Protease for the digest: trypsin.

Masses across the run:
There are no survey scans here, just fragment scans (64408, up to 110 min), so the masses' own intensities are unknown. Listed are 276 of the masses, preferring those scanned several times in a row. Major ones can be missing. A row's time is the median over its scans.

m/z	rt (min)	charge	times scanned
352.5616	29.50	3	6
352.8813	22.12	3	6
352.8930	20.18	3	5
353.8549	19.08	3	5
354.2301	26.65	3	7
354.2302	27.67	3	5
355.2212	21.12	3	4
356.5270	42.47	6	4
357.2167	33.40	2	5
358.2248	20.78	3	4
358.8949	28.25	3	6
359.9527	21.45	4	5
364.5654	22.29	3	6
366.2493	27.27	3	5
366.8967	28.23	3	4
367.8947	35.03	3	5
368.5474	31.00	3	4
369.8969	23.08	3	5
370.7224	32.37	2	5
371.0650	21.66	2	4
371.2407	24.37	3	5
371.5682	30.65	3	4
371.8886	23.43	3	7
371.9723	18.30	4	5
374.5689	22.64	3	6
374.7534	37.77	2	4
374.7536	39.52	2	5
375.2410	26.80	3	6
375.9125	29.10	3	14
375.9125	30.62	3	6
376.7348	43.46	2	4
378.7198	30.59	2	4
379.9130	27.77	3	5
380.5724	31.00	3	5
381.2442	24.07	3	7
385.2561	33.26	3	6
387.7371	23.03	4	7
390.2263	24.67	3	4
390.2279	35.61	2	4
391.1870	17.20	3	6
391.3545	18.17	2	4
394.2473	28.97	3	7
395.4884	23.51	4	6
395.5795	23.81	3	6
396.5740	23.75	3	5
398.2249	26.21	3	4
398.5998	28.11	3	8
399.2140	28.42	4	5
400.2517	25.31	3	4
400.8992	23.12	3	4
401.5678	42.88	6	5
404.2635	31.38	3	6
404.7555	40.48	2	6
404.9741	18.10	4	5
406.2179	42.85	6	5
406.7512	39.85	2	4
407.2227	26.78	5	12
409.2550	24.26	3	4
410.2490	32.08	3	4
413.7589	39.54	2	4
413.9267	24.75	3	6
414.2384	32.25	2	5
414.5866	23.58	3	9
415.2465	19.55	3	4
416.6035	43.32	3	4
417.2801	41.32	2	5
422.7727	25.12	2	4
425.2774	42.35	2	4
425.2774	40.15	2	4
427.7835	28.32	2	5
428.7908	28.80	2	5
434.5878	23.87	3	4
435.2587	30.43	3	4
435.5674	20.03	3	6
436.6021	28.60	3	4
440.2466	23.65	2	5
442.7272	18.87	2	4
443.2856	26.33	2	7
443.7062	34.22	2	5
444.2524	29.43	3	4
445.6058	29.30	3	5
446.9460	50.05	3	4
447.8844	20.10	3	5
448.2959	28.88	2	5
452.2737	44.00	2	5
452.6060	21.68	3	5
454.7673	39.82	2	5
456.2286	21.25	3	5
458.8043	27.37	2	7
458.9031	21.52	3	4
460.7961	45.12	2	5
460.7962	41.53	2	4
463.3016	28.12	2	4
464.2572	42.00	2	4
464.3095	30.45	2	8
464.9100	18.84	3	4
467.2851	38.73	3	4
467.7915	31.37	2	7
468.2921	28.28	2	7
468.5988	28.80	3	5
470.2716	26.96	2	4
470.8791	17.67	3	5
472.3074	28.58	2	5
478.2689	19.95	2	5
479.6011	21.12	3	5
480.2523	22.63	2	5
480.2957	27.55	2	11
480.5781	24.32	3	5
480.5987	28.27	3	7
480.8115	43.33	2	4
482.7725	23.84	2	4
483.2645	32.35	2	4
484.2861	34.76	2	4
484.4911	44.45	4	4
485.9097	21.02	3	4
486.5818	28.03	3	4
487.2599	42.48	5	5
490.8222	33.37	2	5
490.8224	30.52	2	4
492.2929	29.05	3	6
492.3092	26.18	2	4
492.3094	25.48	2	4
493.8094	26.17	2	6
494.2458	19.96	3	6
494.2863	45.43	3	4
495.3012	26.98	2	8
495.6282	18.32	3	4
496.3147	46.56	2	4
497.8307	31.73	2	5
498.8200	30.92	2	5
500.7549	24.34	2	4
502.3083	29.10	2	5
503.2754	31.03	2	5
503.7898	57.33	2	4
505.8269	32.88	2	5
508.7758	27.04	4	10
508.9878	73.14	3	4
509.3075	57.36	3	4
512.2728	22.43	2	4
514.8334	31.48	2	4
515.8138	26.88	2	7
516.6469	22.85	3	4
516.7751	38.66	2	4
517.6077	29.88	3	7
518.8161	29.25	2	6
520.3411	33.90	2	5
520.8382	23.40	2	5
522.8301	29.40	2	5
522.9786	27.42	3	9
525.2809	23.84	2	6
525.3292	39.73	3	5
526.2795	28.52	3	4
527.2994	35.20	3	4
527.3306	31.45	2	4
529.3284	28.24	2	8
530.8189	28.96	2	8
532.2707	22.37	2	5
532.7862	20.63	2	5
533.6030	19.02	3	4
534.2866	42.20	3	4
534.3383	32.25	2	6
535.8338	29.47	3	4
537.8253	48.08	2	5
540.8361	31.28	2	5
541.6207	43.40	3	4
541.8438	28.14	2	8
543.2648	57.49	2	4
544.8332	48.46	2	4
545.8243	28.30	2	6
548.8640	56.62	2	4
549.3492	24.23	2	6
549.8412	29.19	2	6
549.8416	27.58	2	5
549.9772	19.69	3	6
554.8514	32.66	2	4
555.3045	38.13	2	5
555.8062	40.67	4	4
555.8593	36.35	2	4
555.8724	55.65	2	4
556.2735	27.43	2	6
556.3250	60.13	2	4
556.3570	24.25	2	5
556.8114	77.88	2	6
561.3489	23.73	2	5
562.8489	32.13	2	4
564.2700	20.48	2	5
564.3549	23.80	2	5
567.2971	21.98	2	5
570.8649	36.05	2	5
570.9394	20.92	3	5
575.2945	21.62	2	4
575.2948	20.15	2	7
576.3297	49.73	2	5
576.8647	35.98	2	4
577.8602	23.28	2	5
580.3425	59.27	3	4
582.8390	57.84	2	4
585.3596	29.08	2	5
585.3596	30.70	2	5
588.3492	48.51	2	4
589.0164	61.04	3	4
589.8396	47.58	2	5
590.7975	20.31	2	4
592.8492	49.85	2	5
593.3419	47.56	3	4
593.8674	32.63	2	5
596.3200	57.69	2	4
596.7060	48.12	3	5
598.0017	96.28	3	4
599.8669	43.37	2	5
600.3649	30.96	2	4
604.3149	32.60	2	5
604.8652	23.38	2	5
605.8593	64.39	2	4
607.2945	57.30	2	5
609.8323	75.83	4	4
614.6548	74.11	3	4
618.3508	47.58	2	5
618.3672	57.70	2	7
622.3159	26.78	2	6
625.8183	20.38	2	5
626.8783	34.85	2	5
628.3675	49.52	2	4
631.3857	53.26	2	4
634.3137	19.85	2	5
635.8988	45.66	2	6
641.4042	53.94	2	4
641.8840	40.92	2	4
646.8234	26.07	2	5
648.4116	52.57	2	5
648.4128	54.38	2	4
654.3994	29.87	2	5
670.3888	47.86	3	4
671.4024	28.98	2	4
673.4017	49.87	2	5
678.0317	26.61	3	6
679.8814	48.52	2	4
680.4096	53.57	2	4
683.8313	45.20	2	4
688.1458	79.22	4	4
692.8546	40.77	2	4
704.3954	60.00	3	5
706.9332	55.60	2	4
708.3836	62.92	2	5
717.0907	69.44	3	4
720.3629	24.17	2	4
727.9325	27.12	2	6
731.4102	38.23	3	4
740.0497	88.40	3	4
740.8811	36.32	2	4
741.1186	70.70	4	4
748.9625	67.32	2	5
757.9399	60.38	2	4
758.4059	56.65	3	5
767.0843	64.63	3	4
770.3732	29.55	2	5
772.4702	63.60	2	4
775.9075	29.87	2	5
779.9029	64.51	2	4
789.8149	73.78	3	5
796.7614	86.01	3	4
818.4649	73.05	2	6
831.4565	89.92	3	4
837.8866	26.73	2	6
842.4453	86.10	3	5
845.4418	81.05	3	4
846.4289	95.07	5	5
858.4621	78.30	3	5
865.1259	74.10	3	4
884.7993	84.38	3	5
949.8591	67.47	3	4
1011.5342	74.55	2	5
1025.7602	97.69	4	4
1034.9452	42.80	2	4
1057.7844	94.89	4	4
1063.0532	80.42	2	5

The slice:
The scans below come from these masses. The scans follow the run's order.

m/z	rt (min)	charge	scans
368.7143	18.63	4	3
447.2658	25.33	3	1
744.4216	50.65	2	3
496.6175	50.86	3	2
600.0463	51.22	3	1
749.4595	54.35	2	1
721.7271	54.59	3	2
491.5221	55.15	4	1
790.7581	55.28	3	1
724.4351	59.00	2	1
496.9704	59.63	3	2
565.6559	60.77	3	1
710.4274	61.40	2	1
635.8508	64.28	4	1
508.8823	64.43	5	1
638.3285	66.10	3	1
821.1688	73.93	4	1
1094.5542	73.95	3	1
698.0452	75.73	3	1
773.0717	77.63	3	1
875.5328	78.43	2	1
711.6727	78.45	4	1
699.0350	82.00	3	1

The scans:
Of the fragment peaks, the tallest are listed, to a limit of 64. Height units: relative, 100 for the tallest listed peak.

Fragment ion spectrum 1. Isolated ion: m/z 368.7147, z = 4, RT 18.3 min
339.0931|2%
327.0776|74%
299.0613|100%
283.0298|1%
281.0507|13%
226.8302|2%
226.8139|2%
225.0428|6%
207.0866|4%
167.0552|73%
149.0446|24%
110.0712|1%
Suggested sequence: (+304.21)-GK(+304.21)NDHHR
Confidence in the match: 0.60
Not ruled out: nothing close
Explained peaks: 110.0712 Imm-H

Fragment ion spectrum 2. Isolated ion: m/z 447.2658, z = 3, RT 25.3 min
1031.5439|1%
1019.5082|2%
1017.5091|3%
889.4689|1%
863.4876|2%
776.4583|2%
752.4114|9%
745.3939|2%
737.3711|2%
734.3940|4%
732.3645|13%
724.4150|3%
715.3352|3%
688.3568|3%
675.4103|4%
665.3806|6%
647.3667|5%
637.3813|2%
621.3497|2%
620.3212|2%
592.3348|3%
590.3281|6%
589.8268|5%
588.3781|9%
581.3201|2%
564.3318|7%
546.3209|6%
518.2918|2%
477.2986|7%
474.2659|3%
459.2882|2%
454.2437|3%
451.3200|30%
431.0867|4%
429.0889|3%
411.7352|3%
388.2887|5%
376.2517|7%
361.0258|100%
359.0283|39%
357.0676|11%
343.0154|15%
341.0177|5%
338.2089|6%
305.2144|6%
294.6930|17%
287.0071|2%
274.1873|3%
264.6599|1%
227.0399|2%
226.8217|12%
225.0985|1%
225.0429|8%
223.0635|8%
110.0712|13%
Suggested sequence: (+304.21)-ATSTSHK(+304.21)
Confidence in the match: 0.99
Not ruled out: nothing close
Explained peaks: 110.0712 Imm-H, 294.6930 y(2)++, 305.2144 tag ion, 338.2089 y(3)++, 376.2517 b(1), 451.3200 y(1), 459.2882 b(2)-H2O, 477.2986 b(2), 546.3209 b(3)-H2O, 564.3318 b(3), 588.3781 y(2), 637.3813 a(4), 647.3667 b(4)-H2O, 665.3806 b(4), 675.4103 y(3), 724.4150 a(5), 734.3940 b(5)-H2O, 752.4114 b(5), 776.4583 y(4), 863.4876 y(5), 889.4689 b(6)

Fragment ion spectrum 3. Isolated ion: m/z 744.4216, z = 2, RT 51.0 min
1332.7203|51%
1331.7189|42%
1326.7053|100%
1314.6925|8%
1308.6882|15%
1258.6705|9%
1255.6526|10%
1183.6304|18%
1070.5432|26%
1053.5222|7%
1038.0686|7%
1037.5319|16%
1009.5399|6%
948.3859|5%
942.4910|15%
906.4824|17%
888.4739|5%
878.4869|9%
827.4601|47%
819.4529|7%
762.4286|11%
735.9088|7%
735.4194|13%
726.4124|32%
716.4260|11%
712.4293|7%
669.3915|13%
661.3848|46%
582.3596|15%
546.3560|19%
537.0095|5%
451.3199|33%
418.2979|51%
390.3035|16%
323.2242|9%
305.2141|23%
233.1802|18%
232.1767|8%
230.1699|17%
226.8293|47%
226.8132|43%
Suggested sequence: (+304.21)-LQDTGSMK(+304.21)
Confidence in the match: 0.99
Not ruled out: nothing close
Explained peaks: 305.2141 tag ion, 390.3035 a(1), 418.2979 b(1), 451.3199 y(1), 546.3560 b(2), 582.3596 y(2), 661.3848 b(3), 669.3915 y(3), 726.4124 y(4), 735.4194 prec-H2O++, 735.9088 prec-NH3++, 762.4286 b(4), 819.4529 b(5), 827.4601 y(5), 878.4869 a(6), 888.4739 b(6)-H2O, 906.4824 b(6), 942.4910 y(6), 1037.5319 b(7), 1053.5222 y(7)-NH3, 1070.5432 y(7)

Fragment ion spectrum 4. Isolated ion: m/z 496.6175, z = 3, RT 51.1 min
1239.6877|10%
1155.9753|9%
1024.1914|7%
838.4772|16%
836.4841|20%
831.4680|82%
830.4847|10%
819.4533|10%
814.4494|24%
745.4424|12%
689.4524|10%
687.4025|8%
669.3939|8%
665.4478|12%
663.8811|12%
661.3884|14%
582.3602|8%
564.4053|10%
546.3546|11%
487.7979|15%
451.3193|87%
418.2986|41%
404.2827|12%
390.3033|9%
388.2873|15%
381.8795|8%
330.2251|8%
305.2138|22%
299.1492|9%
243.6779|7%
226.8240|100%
Same neutral mass as scan 3, at another charge and at about the same time. Shared peaks include that scan's b(1), b(2), b(3), b(5), y(1), y(2) and y(3).
Suggested sequence: (+304.21)-LQDTGSMK(+304.21)
Confidence in the match: 0.99
Not ruled out: nothing close
Explained peaks: 305.2138 tag ion, 390.3033 a(1), 418.2986 b(1), 451.3193 y(1), 546.3546 b(2), 582.3602 y(2), 661.3884 b(3), 669.3939 y(3), 819.4533 b(5)

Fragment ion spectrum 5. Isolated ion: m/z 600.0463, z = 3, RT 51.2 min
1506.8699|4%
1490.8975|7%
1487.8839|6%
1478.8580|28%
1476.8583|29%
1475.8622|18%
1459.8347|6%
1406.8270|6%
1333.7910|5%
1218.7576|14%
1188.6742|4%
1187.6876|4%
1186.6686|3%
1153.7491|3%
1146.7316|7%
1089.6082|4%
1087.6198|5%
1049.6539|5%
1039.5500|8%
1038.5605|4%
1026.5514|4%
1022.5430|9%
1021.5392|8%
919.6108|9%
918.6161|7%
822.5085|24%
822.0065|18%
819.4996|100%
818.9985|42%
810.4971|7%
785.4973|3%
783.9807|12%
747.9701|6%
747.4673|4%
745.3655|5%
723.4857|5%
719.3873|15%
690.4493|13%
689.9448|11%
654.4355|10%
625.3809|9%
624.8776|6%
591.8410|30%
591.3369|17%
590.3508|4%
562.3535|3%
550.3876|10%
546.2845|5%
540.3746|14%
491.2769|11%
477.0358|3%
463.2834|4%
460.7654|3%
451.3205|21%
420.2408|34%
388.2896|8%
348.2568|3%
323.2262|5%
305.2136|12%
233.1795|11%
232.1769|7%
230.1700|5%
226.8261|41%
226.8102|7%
Suggested sequence: (+304.21)-N(+0.98)GIEPVK(+304.21)K(+304.21)
Confidence in the match: 0.35
Not ruled out: nothing close
Explained peaks: 305.2136 tag ion, 420.2408 b(1), 451.3205 y(1), 540.3746 y(4)++, 562.3535 a(3), 590.3508 b(3), 689.9448 y(7)++, 690.4493 y(7)++ 13C, 719.3873 b(4)

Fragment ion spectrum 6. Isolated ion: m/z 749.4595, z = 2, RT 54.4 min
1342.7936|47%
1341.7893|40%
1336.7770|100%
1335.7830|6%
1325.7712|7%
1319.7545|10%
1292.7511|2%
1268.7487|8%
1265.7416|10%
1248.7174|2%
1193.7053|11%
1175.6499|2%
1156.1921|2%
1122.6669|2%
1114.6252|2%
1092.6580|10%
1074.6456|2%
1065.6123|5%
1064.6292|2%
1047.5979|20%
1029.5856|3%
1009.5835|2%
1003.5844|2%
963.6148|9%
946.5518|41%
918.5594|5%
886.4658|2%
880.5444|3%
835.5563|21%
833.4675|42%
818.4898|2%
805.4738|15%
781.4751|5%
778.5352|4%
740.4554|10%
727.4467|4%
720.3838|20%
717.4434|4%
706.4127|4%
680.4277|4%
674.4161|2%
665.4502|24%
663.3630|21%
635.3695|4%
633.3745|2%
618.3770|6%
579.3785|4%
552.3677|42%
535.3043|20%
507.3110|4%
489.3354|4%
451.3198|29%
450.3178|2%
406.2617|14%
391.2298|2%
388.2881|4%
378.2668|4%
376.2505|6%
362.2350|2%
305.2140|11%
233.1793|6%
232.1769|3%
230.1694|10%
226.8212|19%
Suggested sequence: (+304.21)-TEQGLITK(+304.21)
Confidence in the match: 0.99
Not ruled out: nothing close
Explained peaks: 305.2140 tag ion, 378.2668 a(1), 406.2617 b(1), 451.3198 y(1), 507.3110 a(2), 535.3043 b(2), 552.3677 y(2), 635.3695 a(3), 663.3630 b(3), 665.4502 y(3), 720.3838 b(4), 740.4554 prec-H2O++, 778.5352 y(4), 805.4738 a(5), 833.4675 b(5), 835.5563 y(5), 918.5594 a(6), 946.5518 b(6), 963.6148 y(6), 1029.5856 b(7)-H2O, 1047.5979 b(7), 1074.6456 y(7)-H2O, 1092.6580 y(7)

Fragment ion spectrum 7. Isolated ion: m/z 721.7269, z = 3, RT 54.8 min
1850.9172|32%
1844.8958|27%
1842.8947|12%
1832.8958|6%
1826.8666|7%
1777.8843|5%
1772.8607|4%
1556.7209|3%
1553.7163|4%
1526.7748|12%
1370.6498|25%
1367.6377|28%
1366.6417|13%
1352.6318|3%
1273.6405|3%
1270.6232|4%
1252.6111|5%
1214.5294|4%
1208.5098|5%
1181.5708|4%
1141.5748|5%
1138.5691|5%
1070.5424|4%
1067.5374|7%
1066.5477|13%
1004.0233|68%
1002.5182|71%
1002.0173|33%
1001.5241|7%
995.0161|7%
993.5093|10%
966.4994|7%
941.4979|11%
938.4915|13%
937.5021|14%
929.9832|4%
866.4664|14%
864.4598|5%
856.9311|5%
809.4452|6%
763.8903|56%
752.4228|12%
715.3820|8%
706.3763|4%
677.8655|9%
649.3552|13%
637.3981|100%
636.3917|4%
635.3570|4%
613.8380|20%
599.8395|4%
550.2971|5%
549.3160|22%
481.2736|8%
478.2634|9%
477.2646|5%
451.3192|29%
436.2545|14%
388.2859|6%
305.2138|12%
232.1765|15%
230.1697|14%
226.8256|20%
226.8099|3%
Suggested sequence: (+304.21)-MNK(+304.21)DEAGGN(+0.98)WK(+304.21)
Confidence in the match: 0.99
Not ruled out: nothing close
Explained peaks: 305.2138 tag ion, 436.2545 b(1), 451.3192 y(1), 549.3160 b(4)++, 550.2971 b(2), 613.8380 b(5)++, 637.3981 y(2), 649.3552 b(6)++, 677.8655 b(7)++, 706.3763 b(8)++, 752.4228 y(3), 763.8903 b(9)++, 809.4452 y(4), 856.9311 b(10)++, 864.4598 y(10)++, 866.4664 y(5), 937.5021 y(6), 1066.5477 y(7), 1181.5708 y(8), 1526.7748 b(9)

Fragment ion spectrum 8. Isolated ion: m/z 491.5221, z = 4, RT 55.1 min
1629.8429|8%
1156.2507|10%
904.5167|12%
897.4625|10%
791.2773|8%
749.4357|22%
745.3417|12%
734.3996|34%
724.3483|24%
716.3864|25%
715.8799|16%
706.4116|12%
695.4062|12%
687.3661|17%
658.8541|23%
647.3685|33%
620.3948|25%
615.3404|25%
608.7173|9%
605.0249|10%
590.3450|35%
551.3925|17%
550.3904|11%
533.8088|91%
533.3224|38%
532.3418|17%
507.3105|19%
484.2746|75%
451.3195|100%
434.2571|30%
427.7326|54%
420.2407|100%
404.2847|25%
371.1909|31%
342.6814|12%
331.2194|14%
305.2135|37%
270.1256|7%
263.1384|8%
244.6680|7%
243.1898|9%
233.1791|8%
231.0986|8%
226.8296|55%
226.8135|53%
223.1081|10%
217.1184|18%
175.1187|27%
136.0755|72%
Suggested sequence: (+304.21)-DLGGSYVLIGHSERR
Confidence in the match: 0.99
Not ruled out: nothing close
Explained peaks: 136.0755 Imm-Y, 175.1187 y(1), 263.1384 int. YV, 305.2135 tag ion, 331.2194 y(2), 342.6814 y(5)++, 371.1909 y(6)++, 420.2407 b(1), 427.7326 y(7)++, 484.2746 y(8)++, 533.3224 b(2), 533.8088 y(9)++, 590.3450 b(3), 615.3404 y(10)++, 647.3685 b(4), 658.8541 y(11)++, 687.3661 y(12)++, 715.8799 y(13)++, 716.3864 b(5)-H2O, 724.3483 y(6)-NH3, 734.3996 b(5), 897.4625 b(6)

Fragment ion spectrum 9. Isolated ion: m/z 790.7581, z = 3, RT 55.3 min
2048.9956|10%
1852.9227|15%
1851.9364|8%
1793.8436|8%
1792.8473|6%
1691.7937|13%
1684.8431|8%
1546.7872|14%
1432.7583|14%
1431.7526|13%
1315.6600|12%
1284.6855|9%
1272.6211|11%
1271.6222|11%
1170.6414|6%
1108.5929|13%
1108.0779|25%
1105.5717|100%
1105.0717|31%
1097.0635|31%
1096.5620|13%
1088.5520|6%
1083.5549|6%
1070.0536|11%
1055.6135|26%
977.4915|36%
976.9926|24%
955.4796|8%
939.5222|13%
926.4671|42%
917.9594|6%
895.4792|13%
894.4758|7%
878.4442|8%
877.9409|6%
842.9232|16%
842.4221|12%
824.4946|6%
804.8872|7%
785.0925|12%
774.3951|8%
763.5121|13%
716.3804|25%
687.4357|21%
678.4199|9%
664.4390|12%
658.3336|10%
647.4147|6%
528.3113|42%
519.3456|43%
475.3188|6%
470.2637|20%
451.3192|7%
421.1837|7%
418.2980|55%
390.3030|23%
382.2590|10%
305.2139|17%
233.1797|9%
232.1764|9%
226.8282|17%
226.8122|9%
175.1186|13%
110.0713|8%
Suggested sequence: (+304.21)-ITPAHDFNDYEVGK(+304.21)R
Confidence in the match: 0.99
Not ruled out: nothing close
Explained peaks: 110.0713 Imm-H, 175.1186 y(1), 305.2139 tag ion, 382.2590 y(4)++, 390.3030 a(1), 418.2980 b(1), 421.1837 int. PAHD, 470.2637 b(6)++, 519.3456 b(2), 528.3113 y(6)++, 647.4147 y(3)-NH3, 658.3336 b(9)++, 664.4390 y(3), 687.4357 b(4), 716.3804 y(9)++, 763.5121 y(4), 785.0925 prec-NH3+++, 824.4946 b(5), 842.4221 y(11)++, 842.9232 y(11)++ 13C, 877.9409 y(12)++, 878.4442 y(12)++ 13C, 917.9594 y(13)-NH3++, 926.4671 y(13)++, 939.5222 b(6), 976.9926 y(14)++, 977.4915 y(14)++ 13C, 1055.6135 y(6), 1170.6414 y(7), 1284.6855 y(8), 1315.6600 b(9), 1431.7526 y(9), 1432.7583 y(9) 13C, 1546.7872 y(10), 1851.9364 y(13)

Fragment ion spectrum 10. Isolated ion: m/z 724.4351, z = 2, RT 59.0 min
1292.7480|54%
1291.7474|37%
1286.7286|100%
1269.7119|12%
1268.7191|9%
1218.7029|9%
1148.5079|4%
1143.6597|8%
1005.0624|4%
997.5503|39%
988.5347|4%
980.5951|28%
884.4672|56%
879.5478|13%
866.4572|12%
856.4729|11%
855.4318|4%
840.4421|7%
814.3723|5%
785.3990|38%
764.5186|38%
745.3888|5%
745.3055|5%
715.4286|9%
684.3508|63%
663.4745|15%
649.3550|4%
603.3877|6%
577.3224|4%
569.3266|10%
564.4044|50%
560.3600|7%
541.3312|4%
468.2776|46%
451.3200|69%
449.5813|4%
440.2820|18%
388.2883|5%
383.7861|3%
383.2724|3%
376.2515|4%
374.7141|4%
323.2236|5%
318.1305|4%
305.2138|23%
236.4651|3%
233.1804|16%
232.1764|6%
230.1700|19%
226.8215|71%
Suggested sequence: (+304.21)-YTDTVLK(+304.21)
Confidence in the match: 0.99
Not ruled out: nothing close
Explained peaks: 305.2138 tag ion, 318.1305 int. TDT, 440.2820 y(5)++, 451.3200 y(1), 468.2776 b(1), 541.3312 a(2), 564.4044 y(2), 569.3266 b(2), 663.4745 y(3), 684.3508 b(3), 715.4286 prec-H2O++, 764.5186 y(4), 785.3990 b(4), 856.4729 a(5), 866.4572 b(5)-H2O, 879.5478 y(5), 884.4672 b(5), 980.5951 y(6), 997.5503 b(6)

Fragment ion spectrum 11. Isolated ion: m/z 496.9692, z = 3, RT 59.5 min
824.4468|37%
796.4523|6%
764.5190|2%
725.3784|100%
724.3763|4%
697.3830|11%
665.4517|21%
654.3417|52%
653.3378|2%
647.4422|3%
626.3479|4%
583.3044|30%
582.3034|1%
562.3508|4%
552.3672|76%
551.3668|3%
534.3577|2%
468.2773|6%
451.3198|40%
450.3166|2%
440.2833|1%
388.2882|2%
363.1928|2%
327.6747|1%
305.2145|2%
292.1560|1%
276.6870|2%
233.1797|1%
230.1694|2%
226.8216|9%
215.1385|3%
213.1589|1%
Suggested sequence: (+304.21)-YDAAVITK(+304.21)
Confidence in the match: 0.99
Not ruled out: nothing close
Explained peaks: 213.1589 int. VI, 215.1385 int. IT, 276.6870 y(2)++, 305.2145 tag ion, 440.2833 a(1), 451.3198 y(1), 468.2773 b(1), 534.3577 y(2)-H2O, 552.3672 y(2), 583.3044 b(2), 626.3479 a(3), 647.4422 y(3)-H2O, 654.3417 b(3), 665.4517 y(3), 697.3830 a(4), 725.3784 b(4), 764.5190 y(4), 796.4523 a(5), 824.4468 b(5)

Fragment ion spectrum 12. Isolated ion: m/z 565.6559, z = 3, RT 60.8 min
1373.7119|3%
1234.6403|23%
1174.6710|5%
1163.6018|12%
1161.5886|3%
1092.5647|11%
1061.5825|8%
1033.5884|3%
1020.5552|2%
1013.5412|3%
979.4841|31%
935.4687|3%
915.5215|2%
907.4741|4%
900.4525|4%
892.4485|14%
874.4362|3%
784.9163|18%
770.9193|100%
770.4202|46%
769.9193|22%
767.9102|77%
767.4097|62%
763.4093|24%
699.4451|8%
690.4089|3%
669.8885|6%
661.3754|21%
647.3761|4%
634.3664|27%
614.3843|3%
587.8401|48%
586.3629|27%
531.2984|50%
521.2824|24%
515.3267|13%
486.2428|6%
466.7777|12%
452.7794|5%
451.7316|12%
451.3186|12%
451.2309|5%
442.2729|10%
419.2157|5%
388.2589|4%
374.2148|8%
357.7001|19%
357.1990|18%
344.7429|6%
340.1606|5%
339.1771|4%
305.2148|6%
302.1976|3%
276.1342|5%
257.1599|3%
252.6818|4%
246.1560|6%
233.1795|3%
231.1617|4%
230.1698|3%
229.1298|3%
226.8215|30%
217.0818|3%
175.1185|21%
Suggested sequence: (+304.21)-RAALSEELFQAR
Confidence in the match: 0.99
Not ruled out: nothing close
Explained peaks: 175.1185 y(1), 217.0818 int. SE, 229.1298 y(2)-NH3, 231.1617 b(1)++, 246.1560 y(2), 276.1342 int. FQ, 302.1976 b(3)++, 305.2148 tag ion, 374.2148 y(3), 466.7777 b(6)++, 515.3267 b(2)-NH3, 521.2824 y(4), 531.2984 b(7)++, 586.3629 b(3)-NH3, 587.8401 b(8)++, 634.3664 y(5), 661.3754 b(9)++, 699.4451 b(4)-NH3, 763.4093 y(6), 874.4362 y(7)-H2O, 892.4485 y(7), 915.5215 b(6)-NH3, 979.4841 y(8), 1033.5884 a(7), 1061.5825 b(7), 1092.5647 y(9), 1163.6018 y(10), 1174.6710 b(8), 1234.6403 y(11)

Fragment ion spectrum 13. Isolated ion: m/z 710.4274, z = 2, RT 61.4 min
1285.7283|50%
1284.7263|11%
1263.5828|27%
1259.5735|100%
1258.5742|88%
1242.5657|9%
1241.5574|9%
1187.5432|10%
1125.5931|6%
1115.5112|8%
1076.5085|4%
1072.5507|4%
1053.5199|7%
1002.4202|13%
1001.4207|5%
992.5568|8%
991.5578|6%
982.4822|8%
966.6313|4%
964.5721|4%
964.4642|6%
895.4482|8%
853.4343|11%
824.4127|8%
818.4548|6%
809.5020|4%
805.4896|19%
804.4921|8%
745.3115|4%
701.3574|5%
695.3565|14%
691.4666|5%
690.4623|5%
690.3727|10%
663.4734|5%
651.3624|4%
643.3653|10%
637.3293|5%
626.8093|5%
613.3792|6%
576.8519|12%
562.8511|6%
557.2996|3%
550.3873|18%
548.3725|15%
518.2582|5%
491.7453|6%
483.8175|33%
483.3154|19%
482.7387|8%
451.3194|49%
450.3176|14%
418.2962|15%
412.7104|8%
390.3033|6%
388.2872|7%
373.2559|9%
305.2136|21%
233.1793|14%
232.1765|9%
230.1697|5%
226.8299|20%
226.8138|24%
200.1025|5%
Suggested sequence: not identified
Several fragments fit a peptide of similar m/z: (+304.21)-M(+15.99)LSGDASAQASELVK(+304.21) (3+, m/z 711.06): 451.3194 y(1), 550.3873 y(2), 663.4734 y(3), 824.4127 b(5), 895.4482 b(6), 982.4822 b(7), 1053.5199 b(8)

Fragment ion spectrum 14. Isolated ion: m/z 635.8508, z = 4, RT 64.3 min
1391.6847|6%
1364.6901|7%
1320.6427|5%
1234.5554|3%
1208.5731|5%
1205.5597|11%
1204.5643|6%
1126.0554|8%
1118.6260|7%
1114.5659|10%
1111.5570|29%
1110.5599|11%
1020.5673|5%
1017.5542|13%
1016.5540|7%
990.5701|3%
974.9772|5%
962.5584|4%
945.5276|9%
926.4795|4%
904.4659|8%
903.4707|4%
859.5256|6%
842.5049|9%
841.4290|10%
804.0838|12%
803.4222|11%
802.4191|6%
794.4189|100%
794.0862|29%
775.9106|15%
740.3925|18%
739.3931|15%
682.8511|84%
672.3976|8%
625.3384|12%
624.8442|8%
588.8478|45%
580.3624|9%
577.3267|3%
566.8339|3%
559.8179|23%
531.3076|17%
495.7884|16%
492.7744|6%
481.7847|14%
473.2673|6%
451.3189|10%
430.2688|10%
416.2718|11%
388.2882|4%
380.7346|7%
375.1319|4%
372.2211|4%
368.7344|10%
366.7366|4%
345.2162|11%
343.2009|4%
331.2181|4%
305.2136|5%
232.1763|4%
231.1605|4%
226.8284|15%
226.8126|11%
Suggested sequence: (+304.21)-RVEAVMAGMDITPEREK(+304.21)
Confidence in the match: 0.99
Not ruled out: nothing close
Explained peaks: 231.1605 b(1)++, 305.2136 tag ion, 345.2162 b(3)++, 368.7344 y(3)++, 372.2211 b(4)-NH3++, 375.1319 int. AGMD, 380.7346 b(4)++, 430.2688 b(5)++, 451.3189 y(1), 473.2673 y(5)-NH3++, 481.7847 y(5)++, 495.7884 b(6)++, 531.3076 b(7)++, 559.8179 b(8)++, 580.3624 y(2), 588.8478 y(7)++, 625.3384 b(9)++, 672.3976 b(3)-NH3, 682.8511 b(10)++, 739.3931 b(11)++, 740.3925 y(10)++, 775.9106 y(11)++, 841.4290 y(12)++, 842.5049 b(5)-NH3, 859.5256 b(5), 926.4795 y(14)++, 945.5276 y(5)-NH3, 962.5584 y(5), 990.5701 b(6), 1118.6260 b(8), 1364.6901 b(10)

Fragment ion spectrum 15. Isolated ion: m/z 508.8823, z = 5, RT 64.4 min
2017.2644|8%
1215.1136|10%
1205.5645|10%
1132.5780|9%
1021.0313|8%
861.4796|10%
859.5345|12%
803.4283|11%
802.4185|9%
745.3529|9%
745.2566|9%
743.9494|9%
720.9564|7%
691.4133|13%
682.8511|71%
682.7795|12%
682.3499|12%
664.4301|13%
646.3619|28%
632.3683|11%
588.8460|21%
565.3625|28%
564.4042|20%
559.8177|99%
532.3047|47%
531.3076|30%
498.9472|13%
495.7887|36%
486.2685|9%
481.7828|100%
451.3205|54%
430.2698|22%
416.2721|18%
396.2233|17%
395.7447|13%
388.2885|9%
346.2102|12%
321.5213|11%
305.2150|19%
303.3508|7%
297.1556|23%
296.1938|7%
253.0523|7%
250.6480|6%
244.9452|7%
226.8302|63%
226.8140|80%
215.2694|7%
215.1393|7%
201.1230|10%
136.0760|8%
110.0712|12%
The same neutral mass as scan 14, at another charge and at about the same time. Shared peaks include scan 14's b(5)++, b(6)++, b(7)++, b(8)++, b(10)++, y(1), y(5)++ and y(7)++.
Suggested sequence: (+304.21)-RVEAVMAGMDITPEREK(+304.21)
Confidence in the match: 0.99
Not ruled out: nothing close
Explained peaks: 215.1393 int. IT, 305.2150 tag ion, 321.5213 y(5)+++, 430.2698 b(5)++, 451.3205 y(1), 481.7828 y(5)++, 495.7887 b(6)++, 531.3076 b(7)++, 532.3047 y(6)++, 559.8177 b(8)++, 588.8460 y(7)++, 646.3619 y(8)++, 682.8511 b(10)++, 859.5345 b(5)

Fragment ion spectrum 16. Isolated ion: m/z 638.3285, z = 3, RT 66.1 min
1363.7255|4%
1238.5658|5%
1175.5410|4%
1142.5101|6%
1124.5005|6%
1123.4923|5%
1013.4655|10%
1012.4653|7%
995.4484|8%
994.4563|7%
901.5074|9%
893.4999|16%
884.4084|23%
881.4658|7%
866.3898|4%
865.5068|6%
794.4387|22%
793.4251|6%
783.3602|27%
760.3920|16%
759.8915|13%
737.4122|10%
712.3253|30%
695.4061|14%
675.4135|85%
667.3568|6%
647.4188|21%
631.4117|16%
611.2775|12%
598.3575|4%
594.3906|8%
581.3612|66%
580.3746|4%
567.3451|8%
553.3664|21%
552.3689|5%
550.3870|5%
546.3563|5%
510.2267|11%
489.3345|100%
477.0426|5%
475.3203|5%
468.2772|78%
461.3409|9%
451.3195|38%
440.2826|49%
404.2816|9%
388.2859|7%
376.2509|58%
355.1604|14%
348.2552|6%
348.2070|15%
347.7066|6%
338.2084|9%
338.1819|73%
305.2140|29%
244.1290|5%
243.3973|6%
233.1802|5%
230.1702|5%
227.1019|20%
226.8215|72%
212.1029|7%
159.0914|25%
Suggested sequence: (+304.21)-ALWPEQTATTGDYR
Confidence in the match: 0.99
Not ruled out: nothing close
Explained peaks: 159.0914 Imm-W, 227.1019 int. PE, 305.2140 tag ion, 338.1819 y(2), 348.2552 a(1), 355.1604 int. PEQ, 376.2509 b(1), 461.3409 a(2), 489.3345 b(2), 510.2267 y(4), 611.2775 y(5), 647.4188 a(3), 675.4135 b(3), 712.3253 y(6), 783.3602 y(7), 884.4084 y(8), 901.5074 b(5), 994.4563 y(9)-H2O, 995.4484 y(9)-NH3, 1012.4653 y(9), 1123.4923 y(10)-H2O, 1124.5005 y(10)-H2O 13C, 1238.5658 y(11)

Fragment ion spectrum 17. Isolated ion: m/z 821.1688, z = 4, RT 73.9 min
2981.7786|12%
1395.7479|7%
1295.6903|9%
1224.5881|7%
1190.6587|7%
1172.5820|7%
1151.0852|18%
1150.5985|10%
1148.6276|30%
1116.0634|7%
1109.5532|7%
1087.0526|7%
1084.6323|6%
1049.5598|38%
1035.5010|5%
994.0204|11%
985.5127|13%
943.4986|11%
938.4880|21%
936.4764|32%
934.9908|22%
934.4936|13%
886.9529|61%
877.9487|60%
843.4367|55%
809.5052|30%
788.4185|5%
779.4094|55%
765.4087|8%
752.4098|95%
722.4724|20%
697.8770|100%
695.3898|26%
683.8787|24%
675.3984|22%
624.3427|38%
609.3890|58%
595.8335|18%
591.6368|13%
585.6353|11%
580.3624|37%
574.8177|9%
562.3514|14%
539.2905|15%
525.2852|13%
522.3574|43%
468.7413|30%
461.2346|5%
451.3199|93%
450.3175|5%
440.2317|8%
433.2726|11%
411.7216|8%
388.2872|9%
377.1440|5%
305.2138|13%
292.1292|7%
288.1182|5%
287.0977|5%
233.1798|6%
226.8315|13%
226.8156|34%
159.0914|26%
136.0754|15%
Suggested sequence: (+304.21)-YRPNNQIGFYQSITADGNWGDEK(+304.21)
Confidence in the match: 0.99
Not ruled out: nothing close
Explained peaks: 136.0754 Imm-Y, 159.0914 Imm-W, 287.0977 int. DGN, 288.1182 int. TAD, 292.1292 int. YQ, 305.2138 tag ion, 451.3199 y(1), 461.2346 y(5)-NH3++, 539.2905 b(6)++, 562.3514 y(2)-H2O, 580.3624 y(2), 595.8335 b(7)++, 624.3427 b(8)++, 695.3898 y(3), 697.8770 b(9)++, 752.4098 y(4), 779.4094 b(10)++, 843.4367 b(11)++, 877.9487 b(12)-H2O++, 886.9529 b(12)++, 934.4936 b(13)-H2O++, 934.9908 b(13)-NH3++, 938.4880 y(5), 943.4986 b(13)++, 985.5127 b(14)-NH3++, 994.0204 b(14)++, 1035.5010 y(6)-NH3, 1087.0526 b(16)++, 1109.5532 y(7), 1172.5820 b(18)++, 1190.6587 b(7), 1224.5881 y(8)

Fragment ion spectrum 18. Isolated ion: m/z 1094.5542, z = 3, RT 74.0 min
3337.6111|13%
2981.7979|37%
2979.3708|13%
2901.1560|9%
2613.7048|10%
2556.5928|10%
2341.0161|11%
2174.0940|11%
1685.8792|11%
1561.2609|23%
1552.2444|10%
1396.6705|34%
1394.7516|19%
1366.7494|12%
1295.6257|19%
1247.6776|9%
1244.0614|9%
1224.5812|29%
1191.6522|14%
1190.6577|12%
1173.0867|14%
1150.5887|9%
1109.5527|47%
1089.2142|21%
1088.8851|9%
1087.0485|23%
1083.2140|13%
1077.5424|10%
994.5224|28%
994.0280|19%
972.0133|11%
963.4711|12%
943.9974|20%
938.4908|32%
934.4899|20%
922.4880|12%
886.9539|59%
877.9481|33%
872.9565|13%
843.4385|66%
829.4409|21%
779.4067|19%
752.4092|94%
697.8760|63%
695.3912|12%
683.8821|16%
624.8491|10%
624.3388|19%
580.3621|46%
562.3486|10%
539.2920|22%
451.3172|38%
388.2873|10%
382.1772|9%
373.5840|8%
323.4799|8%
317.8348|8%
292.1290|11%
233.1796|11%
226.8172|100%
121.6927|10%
The same neutral mass as scan 17, at another charge and at about the same time. The peaks in common include that scan's b(16)++, y(1), y(2), y(3), y(4), y(5), y(7) and y(8).
Suggested sequence: (+304.21)-YRPNNQIGFYQSITADGNWGDEK(+304.21)
Confidence in the match: 0.99
Not ruled out: nothing close
Explained peaks: 292.1290 int. YQ, 451.3172 y(1), 539.2920 b(6)++, 562.3486 y(2)-H2O, 580.3621 y(2), 624.3388 b(8)++, 695.3912 y(3), 697.8760 b(9)++, 752.4092 y(4), 779.4067 b(10)++, 843.4385 b(11)++, 877.9481 b(12)-H2O++, 886.9539 b(12)++, 934.4899 b(13)-H2O++, 938.4908 y(5), 994.0280 b(14)++, 994.5224 b(14)++ 13C, 1087.0485 b(16)++, 1088.8851 prec-NH3+++, 1089.2142 prec-NH3+++ 13C, 1109.5527 y(7), 1190.6577 b(7), 1191.6522 b(7) 13C, 1224.5812 y(8), 1247.6776 b(8), 1295.6257 y(9), 1366.7494 a(9), 1394.7516 b(9), 1396.6705 y(10), 1685.8792 b(11)

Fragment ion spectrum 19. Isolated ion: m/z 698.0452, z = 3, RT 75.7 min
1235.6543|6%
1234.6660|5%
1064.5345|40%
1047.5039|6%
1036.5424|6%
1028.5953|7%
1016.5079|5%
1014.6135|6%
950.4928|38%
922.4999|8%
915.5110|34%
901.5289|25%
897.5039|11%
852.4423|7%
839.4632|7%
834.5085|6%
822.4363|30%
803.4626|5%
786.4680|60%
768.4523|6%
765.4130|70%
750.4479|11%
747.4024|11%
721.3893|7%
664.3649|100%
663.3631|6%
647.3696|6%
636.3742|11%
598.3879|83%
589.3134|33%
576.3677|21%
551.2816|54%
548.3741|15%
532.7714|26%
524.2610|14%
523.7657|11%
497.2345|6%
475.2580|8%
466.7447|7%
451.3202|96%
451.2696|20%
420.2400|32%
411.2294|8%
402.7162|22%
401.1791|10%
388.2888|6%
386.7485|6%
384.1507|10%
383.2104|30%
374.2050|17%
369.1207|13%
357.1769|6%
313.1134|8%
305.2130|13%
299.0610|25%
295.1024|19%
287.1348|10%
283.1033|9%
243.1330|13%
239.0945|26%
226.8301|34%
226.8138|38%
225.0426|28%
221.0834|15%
Suggested sequence: (+304.21)-N(+0.98)MLTGQNLESTFK(+304.21)
Confidence in the match: 0.99
Not ruled out: nothing close
Explained peaks: 243.1330 int. LE, 287.1348 int. TGQ, 305.2130 tag ion, 357.1769 int. NLE, 401.1791 int. TGQN, 420.2400 b(1), 451.3202 y(1), 551.2816 b(2), 598.3879 y(2), 636.3742 a(3), 664.3649 b(3), 747.4024 b(4)-H2O, 765.4130 b(4), 768.4523 y(4)-H2O, 786.4680 y(4), 822.4363 b(5), 897.5039 y(5)-H2O, 915.5110 y(5), 922.4999 a(6), 950.4928 b(6), 1028.5953 y(6), 1036.5424 a(7), 1047.5039 b(7)-NH3, 1064.5345 b(7)

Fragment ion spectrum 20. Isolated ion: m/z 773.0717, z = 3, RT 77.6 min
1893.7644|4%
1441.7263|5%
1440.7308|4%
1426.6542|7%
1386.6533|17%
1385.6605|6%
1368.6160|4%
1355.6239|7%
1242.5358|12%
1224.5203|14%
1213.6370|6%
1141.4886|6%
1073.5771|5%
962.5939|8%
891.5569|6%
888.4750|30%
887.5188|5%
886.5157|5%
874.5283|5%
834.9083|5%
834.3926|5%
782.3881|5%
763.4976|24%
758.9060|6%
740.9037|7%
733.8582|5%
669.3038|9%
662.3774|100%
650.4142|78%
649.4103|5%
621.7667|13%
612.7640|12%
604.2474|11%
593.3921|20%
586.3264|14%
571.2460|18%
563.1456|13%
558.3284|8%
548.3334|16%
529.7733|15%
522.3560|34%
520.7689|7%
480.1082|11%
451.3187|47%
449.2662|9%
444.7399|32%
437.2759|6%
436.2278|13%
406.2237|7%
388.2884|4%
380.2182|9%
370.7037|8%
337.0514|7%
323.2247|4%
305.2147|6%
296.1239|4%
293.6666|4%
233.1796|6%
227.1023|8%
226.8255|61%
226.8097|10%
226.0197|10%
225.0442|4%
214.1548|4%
Suggested sequence: not identified

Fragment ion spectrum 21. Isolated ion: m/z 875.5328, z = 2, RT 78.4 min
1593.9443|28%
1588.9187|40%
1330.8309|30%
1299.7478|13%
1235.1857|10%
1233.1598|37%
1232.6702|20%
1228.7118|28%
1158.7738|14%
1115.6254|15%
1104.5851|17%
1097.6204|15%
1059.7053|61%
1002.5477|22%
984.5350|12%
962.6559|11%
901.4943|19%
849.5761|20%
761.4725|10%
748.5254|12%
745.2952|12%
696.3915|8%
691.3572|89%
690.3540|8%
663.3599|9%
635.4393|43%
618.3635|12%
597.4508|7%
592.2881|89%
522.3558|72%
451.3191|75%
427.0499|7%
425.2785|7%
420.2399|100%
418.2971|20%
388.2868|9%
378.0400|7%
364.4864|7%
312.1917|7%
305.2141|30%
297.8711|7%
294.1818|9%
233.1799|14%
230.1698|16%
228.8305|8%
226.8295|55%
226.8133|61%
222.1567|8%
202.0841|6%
Suggested sequence: (+304.21)-N(+0.98)GDVPLTIIAK(+304.21)
Confidence in the match: 0.99
Not ruled out: nothing close
Explained peaks: 294.1818 int. PLT-H2O, 305.2141 tag ion, 312.1917 int. PLT, 420.2399 b(1), 425.2785 int. PLTI, 451.3191 y(1), 522.3558 y(2), 592.2881 b(3), 635.4393 y(3), 663.3599 a(4), 691.3572 b(4), 748.5254 y(4), 849.5761 y(5), 901.4943 b(6), 962.6559 y(6), 984.5350 b(7)-H2O, 1002.5477 b(7), 1059.7053 y(7), 1097.6204 b(8)-H2O, 1115.6254 b(8), 1158.7738 y(8), 1228.7118 b(9), 1299.7478 b(10), 1330.8309 y(10)

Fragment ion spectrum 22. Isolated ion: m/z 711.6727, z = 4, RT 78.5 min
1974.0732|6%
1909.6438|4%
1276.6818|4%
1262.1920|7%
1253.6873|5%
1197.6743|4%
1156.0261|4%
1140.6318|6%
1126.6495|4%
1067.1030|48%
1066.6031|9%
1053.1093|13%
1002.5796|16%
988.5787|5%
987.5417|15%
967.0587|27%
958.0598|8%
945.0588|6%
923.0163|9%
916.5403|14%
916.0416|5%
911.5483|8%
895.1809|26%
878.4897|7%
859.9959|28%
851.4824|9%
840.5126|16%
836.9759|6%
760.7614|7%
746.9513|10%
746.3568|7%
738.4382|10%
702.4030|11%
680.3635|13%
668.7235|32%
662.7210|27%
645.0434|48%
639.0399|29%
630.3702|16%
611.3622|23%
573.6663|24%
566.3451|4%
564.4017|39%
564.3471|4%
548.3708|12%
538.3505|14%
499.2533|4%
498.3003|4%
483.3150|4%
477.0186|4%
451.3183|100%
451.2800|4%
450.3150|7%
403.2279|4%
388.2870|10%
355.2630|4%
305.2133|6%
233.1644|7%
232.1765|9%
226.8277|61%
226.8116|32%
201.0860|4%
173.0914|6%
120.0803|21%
Suggested sequence: (+304.21)-K(+304.21)VEERELPELTAEFIK(+304.21)
Confidence in the match: 0.99
Not ruled out: nothing close
Explained peaks: 120.0803 Imm-F, 173.0914 int. TA, 201.0860 int. AE, 305.2133 tag ion, 451.3183 y(1), 483.3150 b(3)++, 498.3003 b(7)+++, 564.4017 y(2), 573.6663 b(9)+++, 611.3622 b(10)+++, 645.0434 b(11)+++, 668.7235 b(12)+++, 738.4382 b(7)-NH3++, 746.9513 b(7)++, 760.7614 b(14)+++, 840.5126 y(4), 851.4824 b(9)-NH3++, 859.9959 b(9)++, 911.5483 y(5), 916.5403 b(10)++, 958.0598 b(11)-H2O++, 967.0587 b(11)++, 1002.5796 b(12)++, 1067.1030 b(13)++, 1140.6318 b(14)++

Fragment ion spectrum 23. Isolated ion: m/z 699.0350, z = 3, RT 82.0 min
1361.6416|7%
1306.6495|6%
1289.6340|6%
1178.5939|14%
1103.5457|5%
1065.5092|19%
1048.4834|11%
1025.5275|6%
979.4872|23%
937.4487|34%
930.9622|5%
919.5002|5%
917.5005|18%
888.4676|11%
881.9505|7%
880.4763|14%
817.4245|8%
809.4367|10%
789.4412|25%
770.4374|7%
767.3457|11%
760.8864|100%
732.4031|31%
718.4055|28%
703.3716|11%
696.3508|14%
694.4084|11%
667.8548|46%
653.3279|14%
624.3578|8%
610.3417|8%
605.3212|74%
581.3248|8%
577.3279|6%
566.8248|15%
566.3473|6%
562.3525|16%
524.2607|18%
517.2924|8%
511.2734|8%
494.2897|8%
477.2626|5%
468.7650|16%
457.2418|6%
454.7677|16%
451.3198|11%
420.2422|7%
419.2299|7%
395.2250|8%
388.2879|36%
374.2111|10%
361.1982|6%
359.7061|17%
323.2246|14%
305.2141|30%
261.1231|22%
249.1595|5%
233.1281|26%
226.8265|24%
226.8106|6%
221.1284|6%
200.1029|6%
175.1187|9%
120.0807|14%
Suggested sequence: (+304.21)-DGQLAQLQGLQDYWR
Confidence in the match: 0.99
Not ruled out: nothing close
Explained peaks: 175.1187 y(1), 305.2141 tag ion, 361.1982 y(2), 420.2422 b(1), 477.2626 b(2), 524.2607 y(3), 577.3279 a(3), 605.3212 b(3), 718.4055 b(4), 767.3457 y(5), 789.4412 b(5), 917.5005 b(6), 937.4487 y(7), 1048.4834 y(8)-NH3, 1065.5092 y(8), 1178.5939 y(9), 1289.6340 y(10)-NH3, 1306.6495 y(10)

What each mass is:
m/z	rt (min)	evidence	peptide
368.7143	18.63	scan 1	(+304.21)-GK(+304.21)NDHHR (uncertain)
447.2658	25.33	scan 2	(+304.21)-ATSTSHK(+304.21)
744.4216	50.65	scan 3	(+304.21)-LQDTGSMK(+304.21)
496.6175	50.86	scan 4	(+304.21)-LQDTGSMK(+304.21)
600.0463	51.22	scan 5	(+304.21)-N(+0.98)GIEPVK(+304.21)K(+304.21) (only a guess)
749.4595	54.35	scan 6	(+304.21)-TEQGLITK(+304.21)
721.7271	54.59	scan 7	(+304.21)-MNK(+304.21)DEAGGN(+0.98)WK(+304.21)
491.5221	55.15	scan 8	(+304.21)-DLGGSYVLIGHSERR
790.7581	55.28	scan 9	(+304.21)-ITPAHDFNDYEVGK(+304.21)R
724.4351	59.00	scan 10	(+304.21)-YTDTVLK(+304.21)
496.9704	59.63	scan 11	(+304.21)-YDAAVITK(+304.21)
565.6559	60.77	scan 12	(+304.21)-RAALSEELFQAR
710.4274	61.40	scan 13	unassigned
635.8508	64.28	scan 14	(+304.21)-RVEAVMAGMDITPEREK(+304.21)
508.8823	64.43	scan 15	(+304.21)-RVEAVMAGMDITPEREK(+304.21)
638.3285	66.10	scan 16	(+304.21)-ALWPEQTATTGDYR
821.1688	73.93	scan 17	(+304.21)-YRPNNQIGFYQSITADGNWGDEK(+304.21)
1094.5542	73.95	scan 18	(+304.21)-YRPNNQIGFYQSITADGNWGDEK(+304.21)
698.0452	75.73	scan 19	(+304.21)-N(+0.98)MLTGQNLESTFK(+304.21)
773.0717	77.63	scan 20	unassigned
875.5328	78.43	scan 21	(+304.21)-N(+0.98)GDVPLTIIAK(+304.21)
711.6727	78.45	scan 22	(+304.21)-K(+304.21)VEERELPELTAEFIK(+304.21)
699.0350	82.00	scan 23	(+304.21)-DGQLAQLQGLQDYWR